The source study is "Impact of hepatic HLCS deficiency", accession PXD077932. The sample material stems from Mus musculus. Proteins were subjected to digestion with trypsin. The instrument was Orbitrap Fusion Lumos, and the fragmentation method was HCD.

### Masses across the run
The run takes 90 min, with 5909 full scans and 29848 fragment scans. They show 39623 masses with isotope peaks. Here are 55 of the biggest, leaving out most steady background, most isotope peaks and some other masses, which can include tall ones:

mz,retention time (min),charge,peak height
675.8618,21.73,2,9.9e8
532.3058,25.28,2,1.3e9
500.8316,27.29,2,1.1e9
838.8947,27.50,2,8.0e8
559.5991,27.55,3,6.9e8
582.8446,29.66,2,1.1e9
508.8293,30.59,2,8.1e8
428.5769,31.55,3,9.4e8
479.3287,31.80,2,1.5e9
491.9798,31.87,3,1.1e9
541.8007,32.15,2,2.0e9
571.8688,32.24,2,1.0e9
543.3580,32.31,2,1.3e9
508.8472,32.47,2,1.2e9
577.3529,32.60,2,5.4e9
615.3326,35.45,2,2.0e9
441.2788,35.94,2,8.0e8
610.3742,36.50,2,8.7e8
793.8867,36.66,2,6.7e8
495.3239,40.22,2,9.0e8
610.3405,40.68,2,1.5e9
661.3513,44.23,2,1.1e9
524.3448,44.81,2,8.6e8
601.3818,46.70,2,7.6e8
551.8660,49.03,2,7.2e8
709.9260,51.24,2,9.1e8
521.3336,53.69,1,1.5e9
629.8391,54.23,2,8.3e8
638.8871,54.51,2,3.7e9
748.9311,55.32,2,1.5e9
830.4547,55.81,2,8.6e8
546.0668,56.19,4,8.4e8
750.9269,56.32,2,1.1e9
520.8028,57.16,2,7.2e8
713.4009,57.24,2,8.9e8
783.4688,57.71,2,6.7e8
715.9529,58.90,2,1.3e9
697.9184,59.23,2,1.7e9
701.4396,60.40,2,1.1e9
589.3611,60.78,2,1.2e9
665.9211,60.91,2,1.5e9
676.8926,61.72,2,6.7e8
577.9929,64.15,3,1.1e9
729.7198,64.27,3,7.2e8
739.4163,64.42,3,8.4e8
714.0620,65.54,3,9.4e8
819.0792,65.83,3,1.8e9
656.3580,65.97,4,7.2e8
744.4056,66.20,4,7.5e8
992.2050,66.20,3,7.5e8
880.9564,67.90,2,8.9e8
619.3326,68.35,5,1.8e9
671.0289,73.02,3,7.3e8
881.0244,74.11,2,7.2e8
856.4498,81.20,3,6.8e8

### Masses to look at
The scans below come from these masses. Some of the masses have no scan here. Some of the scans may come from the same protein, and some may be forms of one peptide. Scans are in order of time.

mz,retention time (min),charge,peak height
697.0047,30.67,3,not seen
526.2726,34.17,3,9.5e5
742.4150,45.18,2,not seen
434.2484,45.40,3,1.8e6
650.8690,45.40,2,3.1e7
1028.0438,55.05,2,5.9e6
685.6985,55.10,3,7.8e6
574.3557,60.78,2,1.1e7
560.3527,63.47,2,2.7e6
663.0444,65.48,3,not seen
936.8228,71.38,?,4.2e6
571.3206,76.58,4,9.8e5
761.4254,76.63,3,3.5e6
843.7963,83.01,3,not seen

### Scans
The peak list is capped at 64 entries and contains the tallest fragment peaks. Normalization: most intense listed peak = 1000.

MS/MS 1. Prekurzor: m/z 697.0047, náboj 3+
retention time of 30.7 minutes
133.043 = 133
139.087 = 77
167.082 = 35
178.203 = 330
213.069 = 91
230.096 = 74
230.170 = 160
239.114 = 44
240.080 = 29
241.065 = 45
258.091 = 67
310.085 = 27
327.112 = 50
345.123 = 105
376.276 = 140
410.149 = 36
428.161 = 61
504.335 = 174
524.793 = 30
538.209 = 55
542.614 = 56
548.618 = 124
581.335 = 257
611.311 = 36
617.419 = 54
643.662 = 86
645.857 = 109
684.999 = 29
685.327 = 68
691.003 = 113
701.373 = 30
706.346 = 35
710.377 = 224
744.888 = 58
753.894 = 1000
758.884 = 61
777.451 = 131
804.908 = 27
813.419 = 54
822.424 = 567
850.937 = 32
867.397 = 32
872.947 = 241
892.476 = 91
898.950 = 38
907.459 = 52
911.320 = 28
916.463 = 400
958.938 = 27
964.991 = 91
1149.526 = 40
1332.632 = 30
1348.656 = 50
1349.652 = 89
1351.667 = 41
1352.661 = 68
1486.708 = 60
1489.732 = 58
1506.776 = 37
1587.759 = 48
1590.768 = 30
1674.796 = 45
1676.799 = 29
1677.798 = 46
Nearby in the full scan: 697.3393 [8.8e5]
Annotation: 376.276 is y1, 504.335 is y2, 617.419 is y3, 777.451 is y4, 892.476 is y5, 524.793 is y6²⁺, 581.335 is y7²⁺, 645.857 is y8²⁺, 710.377 is y9²⁺, 1506.776 is y10, 753.894 is y10²⁺, 822.424 is y11²⁺, 872.947 is y12²⁺, 916.463 is y13²⁺, 611.311 is y13³⁺, 964.991 is y14²⁺, 643.662 is y14³⁺, 258.091 is b2, 345.123 is b3, 701.373 is y9-H2O²⁺, 744.888 is y10-H2O²⁺, 813.419 is y11-H2O²⁺, 907.459 is y13-H2O²⁺, 240.080 is b2-H2O, 327.112 is b3-H2O, 428.161 is b4-H2O, 133.043 is a1, 230.096 is a2, 691.003 is precursor-H2O³⁺, 239.114 is internal-TH, 230.170 is whole tag
Candidate sequences:
1. C(+57.02)PSTHSEELRDC(+57.02)IQK(+229.16) [99%]

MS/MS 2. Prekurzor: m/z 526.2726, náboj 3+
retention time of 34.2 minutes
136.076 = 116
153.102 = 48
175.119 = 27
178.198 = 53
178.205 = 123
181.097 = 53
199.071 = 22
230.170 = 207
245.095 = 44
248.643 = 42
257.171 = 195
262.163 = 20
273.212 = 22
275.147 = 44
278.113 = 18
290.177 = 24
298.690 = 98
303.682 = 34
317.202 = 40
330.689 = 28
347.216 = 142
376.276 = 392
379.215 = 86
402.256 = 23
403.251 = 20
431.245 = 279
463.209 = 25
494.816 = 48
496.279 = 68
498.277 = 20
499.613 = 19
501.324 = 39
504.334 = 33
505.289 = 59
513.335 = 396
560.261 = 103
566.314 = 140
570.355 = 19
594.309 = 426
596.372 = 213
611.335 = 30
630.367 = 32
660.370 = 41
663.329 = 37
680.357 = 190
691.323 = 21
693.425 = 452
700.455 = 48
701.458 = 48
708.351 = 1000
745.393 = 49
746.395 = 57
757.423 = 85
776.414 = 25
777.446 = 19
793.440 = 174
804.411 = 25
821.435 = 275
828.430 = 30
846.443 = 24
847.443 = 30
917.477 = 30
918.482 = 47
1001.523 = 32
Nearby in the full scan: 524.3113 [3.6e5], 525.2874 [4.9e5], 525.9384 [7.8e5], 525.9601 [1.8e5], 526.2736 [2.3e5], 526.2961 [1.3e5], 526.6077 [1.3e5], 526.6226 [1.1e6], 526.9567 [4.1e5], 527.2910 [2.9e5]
Annotation: 175.119 is y1, 463.209 is y4, 560.261 is y5, 402.256 is b2, 501.324 is b3, 630.367 is b4, 745.393 is b5, 846.443 is b6, 917.477 is b7, 828.430 is b6-H2O, 273.212 is a1, 230.170 is whole tag, 746.395 is b5+i, 847.443 is b6+i, 918.482 is b7+i
Candidate sequences:
1. (+229.16)-ATVEDTAVPAGC(+57.02)R as its M+1 isotope [90%]

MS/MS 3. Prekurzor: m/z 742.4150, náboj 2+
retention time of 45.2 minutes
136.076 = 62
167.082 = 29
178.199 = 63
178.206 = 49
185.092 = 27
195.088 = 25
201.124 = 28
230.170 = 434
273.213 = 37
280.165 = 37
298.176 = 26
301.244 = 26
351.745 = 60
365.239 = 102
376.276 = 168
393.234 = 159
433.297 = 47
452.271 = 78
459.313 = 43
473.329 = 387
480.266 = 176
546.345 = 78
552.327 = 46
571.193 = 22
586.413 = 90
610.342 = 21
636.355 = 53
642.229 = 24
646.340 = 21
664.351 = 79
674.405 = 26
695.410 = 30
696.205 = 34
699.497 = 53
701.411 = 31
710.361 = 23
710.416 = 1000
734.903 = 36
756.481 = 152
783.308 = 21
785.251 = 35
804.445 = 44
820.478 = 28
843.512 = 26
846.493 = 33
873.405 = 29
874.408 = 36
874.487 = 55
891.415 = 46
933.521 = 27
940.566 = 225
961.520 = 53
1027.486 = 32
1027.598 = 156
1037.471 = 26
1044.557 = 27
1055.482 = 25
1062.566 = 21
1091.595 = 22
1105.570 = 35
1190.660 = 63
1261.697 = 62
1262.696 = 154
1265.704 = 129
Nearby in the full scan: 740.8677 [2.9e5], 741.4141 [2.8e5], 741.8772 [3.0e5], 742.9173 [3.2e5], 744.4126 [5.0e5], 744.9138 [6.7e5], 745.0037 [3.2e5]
Annotation: 376.276 is y1, 610.342 is y3, 820.478 is y5, 1091.595 is y8, 393.234 is b1, 480.266 is b2, 664.351 is b4, 874.487 is b6, 961.520 is b7, 459.313 is y2-CH4SO, 546.345 is y3-CH4SO, 756.481 is y5-CH4SO, 843.512 is y6-CH4SO, 940.566 is y7-CH4SO, 1027.598 is y8-CH4SO, 646.340 is b4-H2O, 1044.557 is b8-CH4SO, 365.239 is a1, 452.271 is a2, 636.355 is a4, 846.493 is a6, 933.521 is a7, 710.416 is precursor-CH4SO²⁺, 136.076 is Y immonium, 230.170 is whole tag
Candidate sequences:
1. (+229.16)-YSPSPLSM(+15.99)K(+229.16) [99%]

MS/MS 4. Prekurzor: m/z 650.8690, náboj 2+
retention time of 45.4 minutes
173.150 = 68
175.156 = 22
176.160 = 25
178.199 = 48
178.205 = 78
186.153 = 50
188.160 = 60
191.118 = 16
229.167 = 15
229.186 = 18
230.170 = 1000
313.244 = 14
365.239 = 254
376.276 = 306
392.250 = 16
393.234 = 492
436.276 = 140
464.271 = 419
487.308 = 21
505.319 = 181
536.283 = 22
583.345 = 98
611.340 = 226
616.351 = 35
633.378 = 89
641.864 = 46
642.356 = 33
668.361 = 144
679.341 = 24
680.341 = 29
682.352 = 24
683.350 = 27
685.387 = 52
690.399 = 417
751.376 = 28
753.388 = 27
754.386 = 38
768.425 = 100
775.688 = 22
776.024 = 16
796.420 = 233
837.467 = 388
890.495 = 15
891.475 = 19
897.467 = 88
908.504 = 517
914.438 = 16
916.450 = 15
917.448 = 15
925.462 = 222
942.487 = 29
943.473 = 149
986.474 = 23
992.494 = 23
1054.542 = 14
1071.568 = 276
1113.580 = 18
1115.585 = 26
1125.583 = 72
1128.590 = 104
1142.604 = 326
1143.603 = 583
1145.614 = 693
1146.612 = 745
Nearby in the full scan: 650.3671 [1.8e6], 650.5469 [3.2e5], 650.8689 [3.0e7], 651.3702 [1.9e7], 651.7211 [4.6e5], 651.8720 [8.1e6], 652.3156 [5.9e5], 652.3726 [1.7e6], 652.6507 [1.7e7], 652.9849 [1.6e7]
Annotation: 376.276 is y1, 505.319 is y2, 633.378 is y3, 690.399 is y4, 837.467 is y5, 908.504 is y6, 393.234 is b1, 464.271 is b2, 611.340 is b3, 668.361 is b4, 796.420 is b5, 925.462 is b6, 487.308 is y2-H2O, 616.351 is y3-NH3, 890.495 is y6-H2O, 891.475 is y6-NH3, 365.239 is a1, 436.276 is a2, 583.345 is a3, 768.425 is a5, 897.467 is a6, 641.864 is precursor-H2O²⁺, 642.356 is precursor-NH3²⁺, 230.170 is whole tag
Candidate sequences:
1. (+229.16)-YAFGQEK(+229.16) [99%]

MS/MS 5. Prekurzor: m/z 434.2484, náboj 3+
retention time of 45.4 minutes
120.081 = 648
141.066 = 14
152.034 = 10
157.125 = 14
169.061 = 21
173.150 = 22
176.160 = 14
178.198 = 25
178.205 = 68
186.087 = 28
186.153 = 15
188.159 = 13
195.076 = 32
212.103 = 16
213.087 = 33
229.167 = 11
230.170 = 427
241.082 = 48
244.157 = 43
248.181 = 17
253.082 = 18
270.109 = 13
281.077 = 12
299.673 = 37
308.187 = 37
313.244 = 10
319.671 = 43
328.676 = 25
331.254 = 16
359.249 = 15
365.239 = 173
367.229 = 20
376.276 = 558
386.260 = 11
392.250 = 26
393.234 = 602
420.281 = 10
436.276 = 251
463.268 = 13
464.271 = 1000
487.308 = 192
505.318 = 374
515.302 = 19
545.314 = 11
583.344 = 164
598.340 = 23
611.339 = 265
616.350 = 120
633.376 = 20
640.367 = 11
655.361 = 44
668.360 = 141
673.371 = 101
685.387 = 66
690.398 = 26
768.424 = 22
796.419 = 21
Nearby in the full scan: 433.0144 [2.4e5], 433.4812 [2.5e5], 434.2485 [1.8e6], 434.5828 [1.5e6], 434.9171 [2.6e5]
Same neutral mass as scan 4, in a different charge state and at about the same time. Shared peaks include that scan's b2, b3, b4, b5, y1, y2, y3 and y4.
Annotation: 376.276 is y1, 505.318 is y2, 633.376 is y3, 690.398 is y4, 393.234 is b1, 464.271 is b2, 611.339 is b3, 668.360 is b4, 796.419 is b5, 359.249 is y1-NH3, 487.308 is y2-H2O, 244.157 is y2-H2O²⁺, 616.350 is y3-NH3, 308.187 is y3-H2O²⁺, 673.371 is y4-NH3, 365.239 is a1, 436.276 is a2, 583.344 is a3, 640.367 is a4, 768.424 is a5, 186.087 is internal-GQ, 120.081 is F immonium, 230.170 is whole tag
Candidate sequences:
1. (+229.16)-YAFGQEK(+229.16) [99%]

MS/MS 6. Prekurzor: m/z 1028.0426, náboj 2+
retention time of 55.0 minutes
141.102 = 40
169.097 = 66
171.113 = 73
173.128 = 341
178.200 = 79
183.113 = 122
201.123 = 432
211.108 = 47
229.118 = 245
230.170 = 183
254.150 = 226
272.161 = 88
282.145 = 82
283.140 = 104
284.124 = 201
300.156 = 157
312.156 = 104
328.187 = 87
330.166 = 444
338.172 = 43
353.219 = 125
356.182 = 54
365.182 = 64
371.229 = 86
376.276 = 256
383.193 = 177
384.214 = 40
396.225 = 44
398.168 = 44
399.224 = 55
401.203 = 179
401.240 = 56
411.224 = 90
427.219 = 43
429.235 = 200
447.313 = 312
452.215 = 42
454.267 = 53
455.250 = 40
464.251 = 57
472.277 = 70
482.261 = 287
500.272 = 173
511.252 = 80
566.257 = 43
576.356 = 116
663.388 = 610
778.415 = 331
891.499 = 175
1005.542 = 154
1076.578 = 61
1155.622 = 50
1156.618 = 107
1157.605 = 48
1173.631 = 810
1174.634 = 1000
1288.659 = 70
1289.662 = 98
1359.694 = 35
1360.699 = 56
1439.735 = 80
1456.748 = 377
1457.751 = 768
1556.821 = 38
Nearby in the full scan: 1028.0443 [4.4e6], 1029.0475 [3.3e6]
Annotation: 376.276 is y1, 447.313 is y2, 576.356 is y3, 663.388 is y4, 778.415 is y5, 891.499 is y6, 1005.542 is y7, 1076.578 is y8, 1173.631 is y9, 1288.659 is y10, 1359.694 is y11, 1456.748 is y12, 201.123 is b2, 330.166 is b3, 429.235 is b4, 500.272 is b5, 1155.622 is y9-H2O, 1439.735 is y12-NH3, 183.113 is b2-H2O, 312.156 is b3-H2O, 411.224 is b4-H2O, 482.261 is b5-H2O, 173.128 is a2, 401.240 is a4, 472.277 is a5, 141.102 is internal-PA-CO, 169.097 is internal-PA, 171.113 is internal-VA, 211.108 is internal-VE-H2O, 229.118 is internal-VE, 282.145 is internal-EVA-H2O, 283.140 is internal-PAN, 284.124 is internal-PAD, 300.156 is internal-EVA, 328.187 is internal-VEV, 383.193 is internal-VPAD, 396.225 is internal-PANL, 398.168 is internal-DPAN, 399.224 is internal-VEVA, 452.215 is internal-PADPA, 511.252 is internal-PANLD, 566.257 is internal-PADPAN, 230.170 is whole tag, 1174.634 is y9+i, 1289.662 is y10+i, 1360.699 is y11+i
Candidate sequences:
1. TVEVAVPADPANLDSEAK(+229.16) [99%]

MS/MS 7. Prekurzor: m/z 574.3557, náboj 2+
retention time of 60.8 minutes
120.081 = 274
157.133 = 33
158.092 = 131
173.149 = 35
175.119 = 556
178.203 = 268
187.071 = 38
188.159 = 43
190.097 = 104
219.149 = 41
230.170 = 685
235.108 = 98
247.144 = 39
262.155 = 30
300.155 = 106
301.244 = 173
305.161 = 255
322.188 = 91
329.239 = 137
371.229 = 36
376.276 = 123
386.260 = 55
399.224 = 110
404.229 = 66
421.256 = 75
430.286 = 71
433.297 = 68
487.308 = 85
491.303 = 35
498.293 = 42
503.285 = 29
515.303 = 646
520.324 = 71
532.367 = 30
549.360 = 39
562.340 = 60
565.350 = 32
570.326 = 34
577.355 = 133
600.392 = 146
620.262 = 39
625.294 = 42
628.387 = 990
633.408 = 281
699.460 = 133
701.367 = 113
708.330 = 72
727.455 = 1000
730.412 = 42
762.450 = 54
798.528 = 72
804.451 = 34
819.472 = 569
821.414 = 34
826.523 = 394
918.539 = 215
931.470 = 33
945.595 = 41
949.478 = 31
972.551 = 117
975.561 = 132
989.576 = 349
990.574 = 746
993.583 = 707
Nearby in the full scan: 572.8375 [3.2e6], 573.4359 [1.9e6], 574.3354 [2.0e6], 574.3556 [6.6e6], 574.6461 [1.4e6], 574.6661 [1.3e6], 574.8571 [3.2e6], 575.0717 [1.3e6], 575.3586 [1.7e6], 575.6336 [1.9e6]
Annotation: 175.119 is y1, 322.188 is y2, 421.256 is y3, 520.324 is y4, 633.408 is y5, 762.450 is y6, 819.472 is y7, 329.239 is b1, 386.260 is b2, 515.303 is b3, 628.387 is b4, 727.455 is b5, 826.523 is b6, 158.092 is y1-NH3, 305.161 is y2-NH3, 404.229 is y3-NH3, 301.244 is a1, 487.308 is a3, 600.392 is a4, 699.460 is a5, 798.528 is a6, 565.350 is precursor-H2O²⁺, 187.071 is internal-GE, 219.149 is internal-VF-CO, 247.144 is internal-VF, 300.155 is internal-GEI, 399.224 is internal-GEIV, 120.081 is F immonium, 230.170 is whole tag
Candidate sequences:
1. (+229.16)-VGEIVVFR [99%]

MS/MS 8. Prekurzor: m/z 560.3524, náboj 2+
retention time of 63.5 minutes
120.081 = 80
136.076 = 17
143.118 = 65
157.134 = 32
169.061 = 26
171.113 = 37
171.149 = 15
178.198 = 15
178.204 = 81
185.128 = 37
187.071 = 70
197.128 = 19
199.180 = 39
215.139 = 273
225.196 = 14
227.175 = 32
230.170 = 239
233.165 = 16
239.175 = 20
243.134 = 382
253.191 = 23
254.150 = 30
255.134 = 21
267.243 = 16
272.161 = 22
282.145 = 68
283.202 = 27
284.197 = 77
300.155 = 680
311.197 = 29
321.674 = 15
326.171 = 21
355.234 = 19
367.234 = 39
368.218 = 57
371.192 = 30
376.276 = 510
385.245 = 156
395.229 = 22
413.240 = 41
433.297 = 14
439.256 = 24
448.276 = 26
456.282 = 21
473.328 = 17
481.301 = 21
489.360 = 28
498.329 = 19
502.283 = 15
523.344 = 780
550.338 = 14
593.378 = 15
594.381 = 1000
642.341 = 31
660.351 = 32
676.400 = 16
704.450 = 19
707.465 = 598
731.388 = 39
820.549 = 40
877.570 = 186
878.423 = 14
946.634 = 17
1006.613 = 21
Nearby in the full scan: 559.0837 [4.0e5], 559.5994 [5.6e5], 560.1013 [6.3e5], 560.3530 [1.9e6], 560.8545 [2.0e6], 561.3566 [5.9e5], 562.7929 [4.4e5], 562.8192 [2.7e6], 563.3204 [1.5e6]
Annotation: 376.276 is y1, 523.344 is y2, 594.381 is y3, 707.465 is y4, 820.549 is y5, 877.570 is y6, 1006.613 is y7, 243.134 is b2, 300.155 is b3, 413.240 is b4, 282.145 is b3-H2O, 395.229 is b4-H2O, 215.139 is a2, 272.161 is a3, 385.245 is a4, 143.118 is internal-GL-CO, 157.134 is internal-LA-CO, 169.061 is internal-EG-H2O, 171.113 is internal-GL, 185.128 is internal-LA, 187.071 is internal-EG, 199.180 is internal-LL-CO, 227.175 is internal-LL, 284.197 is internal-GLL, 355.234 is internal-GLLA, 120.081 is F immonium, 230.170 is whole tag
Candidate sequences:
1. LEGLLAFK(+229.16) [99%]

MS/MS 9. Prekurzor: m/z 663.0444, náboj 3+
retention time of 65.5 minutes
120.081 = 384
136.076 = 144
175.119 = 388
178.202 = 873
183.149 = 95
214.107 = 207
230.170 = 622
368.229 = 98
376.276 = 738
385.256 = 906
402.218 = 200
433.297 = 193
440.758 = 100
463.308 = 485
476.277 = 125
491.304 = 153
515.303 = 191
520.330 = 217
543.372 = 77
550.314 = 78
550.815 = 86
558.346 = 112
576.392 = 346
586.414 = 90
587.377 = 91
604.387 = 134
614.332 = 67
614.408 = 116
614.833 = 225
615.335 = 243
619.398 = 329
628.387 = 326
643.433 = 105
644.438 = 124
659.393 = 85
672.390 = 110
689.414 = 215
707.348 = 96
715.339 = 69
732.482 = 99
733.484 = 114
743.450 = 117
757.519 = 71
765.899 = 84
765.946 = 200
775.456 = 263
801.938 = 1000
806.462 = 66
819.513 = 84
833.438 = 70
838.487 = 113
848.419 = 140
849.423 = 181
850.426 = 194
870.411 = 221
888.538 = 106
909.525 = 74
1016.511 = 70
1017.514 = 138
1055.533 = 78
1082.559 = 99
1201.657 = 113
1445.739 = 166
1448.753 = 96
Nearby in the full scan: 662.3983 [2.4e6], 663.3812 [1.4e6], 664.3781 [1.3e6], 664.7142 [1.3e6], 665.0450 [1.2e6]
Annotation: 175.119 is y1, 385.256 is y3, 402.218 is b2, 515.303 is b3, 628.387 is b4, 775.456 is b5, 888.538 is b6, 801.938 is b12²⁺, 368.229 is y3-NH3, 1082.559 is y9-NH3, 120.081 is F immonium, 230.170 is whole tag
Candidate sequences:
1. (+229.16)-GDLLFLTNRVEDPIR [99%]

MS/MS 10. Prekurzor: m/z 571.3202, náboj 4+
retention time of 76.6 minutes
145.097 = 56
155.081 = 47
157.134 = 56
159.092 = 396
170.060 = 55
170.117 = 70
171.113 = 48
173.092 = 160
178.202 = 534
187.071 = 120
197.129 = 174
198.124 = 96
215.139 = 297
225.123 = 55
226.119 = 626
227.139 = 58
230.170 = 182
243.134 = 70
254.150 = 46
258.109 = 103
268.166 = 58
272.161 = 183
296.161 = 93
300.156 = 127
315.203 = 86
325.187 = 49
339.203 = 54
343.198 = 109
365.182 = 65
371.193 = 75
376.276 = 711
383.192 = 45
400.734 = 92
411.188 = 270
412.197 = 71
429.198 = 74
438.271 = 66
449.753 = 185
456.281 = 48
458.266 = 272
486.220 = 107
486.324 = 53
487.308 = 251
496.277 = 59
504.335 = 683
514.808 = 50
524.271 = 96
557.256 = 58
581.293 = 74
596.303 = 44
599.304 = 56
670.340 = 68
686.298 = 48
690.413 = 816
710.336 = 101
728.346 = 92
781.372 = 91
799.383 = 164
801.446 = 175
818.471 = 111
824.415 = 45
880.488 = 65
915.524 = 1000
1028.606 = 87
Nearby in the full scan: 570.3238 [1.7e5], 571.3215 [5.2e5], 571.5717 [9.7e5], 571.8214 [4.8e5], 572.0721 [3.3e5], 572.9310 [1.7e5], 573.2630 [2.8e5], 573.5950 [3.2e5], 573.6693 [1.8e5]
Annotation: 376.276 is y1, 504.335 is y2, 690.413 is y3, 818.471 is y4, 915.524 is y5, 458.266 is y5²⁺, 1028.606 is y6, 514.808 is y6²⁺, 243.134 is b2, 429.198 is b4, 599.304 is b6, 728.346 is b7, 799.383 is b8, 486.324 is y2-H2O, 487.308 is y2-NH3, 801.446 is y4-NH3, 449.753 is y5-NH3²⁺, 225.123 is b2-H2O, 296.161 is b3-H2O, 411.188 is b4-H2O, 524.271 is b5-H2O, 581.293 is b6-H2O, 710.336 is b7-H2O, 781.372 is b8-H2O, 215.139 is a2, 145.097 is internal-AT-CO, 155.081 is internal-AT-H2O, 171.113 is internal-LG, 173.092 is internal-AT, 187.071 is internal-AD, 198.124 is internal-PQ-CO, 226.119 is internal-PQ, 254.150 is internal-TAV-H2O, 258.109 is internal-GEA, 272.161 is internal-TAV, 300.156 is internal-IAD, 339.203 is internal-IPQ, 343.198 is internal-ATAV, 371.193 is internal-LGEA, 412.197 is internal-PQW, 438.271 is internal-VIPQ, 159.092 is W immonium, 230.170 is whole tag
Candidate sequences:
1. EIADLGEALATAVIPQWQK(+229.16) [99%]

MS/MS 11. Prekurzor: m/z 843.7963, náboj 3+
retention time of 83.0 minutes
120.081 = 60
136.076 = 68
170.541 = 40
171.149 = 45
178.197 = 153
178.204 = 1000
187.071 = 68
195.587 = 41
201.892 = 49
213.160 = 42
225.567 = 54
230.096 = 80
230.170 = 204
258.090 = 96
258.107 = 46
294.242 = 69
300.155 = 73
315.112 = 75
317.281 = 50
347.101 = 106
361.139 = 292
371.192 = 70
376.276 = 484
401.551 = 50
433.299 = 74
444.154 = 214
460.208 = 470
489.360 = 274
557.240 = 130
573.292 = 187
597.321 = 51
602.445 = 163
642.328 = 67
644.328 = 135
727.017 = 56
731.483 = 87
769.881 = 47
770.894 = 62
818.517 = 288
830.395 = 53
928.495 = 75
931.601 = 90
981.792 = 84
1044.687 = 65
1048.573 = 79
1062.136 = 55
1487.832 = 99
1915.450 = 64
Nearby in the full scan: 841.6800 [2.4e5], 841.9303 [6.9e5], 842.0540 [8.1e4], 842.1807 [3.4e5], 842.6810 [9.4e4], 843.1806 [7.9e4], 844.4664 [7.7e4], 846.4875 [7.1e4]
Annotation: none
Candidate sequences: no peptide assigned

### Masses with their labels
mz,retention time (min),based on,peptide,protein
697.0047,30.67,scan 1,C(+57.02)PSTHSEELRDC(+57.02)IQK(+229.16),Gclm
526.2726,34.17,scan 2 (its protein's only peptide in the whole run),(+229.16)-ATVEDTAVPAGC(+57.02)R as its M+1 isotope,Nagpa (rests on one peptide)
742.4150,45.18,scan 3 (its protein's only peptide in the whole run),(+229.16)-YSPSPLSM(+15.99)K(+229.16),Pdk4 (rests on one peptide)
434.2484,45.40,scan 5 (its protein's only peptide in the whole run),(+229.16)-YAFGQEK(+229.16),Ndufa2 (rests on one peptide)
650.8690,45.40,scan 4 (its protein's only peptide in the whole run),(+229.16)-YAFGQEK(+229.16),Ndufa2 (rests on one peptide)
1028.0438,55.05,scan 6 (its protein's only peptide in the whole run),TVEVAVPADPANLDSEAK(+229.16),Acacb (rests on one peptide)
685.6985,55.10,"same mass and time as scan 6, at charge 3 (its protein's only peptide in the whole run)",TVEVAVPADPANLDSEAK(+229.16),Acacb (rests on one peptide)
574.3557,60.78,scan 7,(+229.16)-VGEIVVFR,Sec11a
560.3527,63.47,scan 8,LEGLLAFK(+229.16),Auh
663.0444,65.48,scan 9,(+229.16)-GDLLFLTNRVEDPIR,Sec11a
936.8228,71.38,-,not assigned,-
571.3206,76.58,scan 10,EIADLGEALATAVIPQWQK(+229.16),Aars1
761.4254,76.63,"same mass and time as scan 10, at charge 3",EIADLGEALATAVIPQWQK(+229.16),Aars1
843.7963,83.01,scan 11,not assigned,-

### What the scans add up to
- Scans 7 and 9: 2 peptides of Signal peptidase complex catalytic subunit SEC11A (Sec11a, Q9R0P6). These scans cover residues 64-86 of its 179 residues.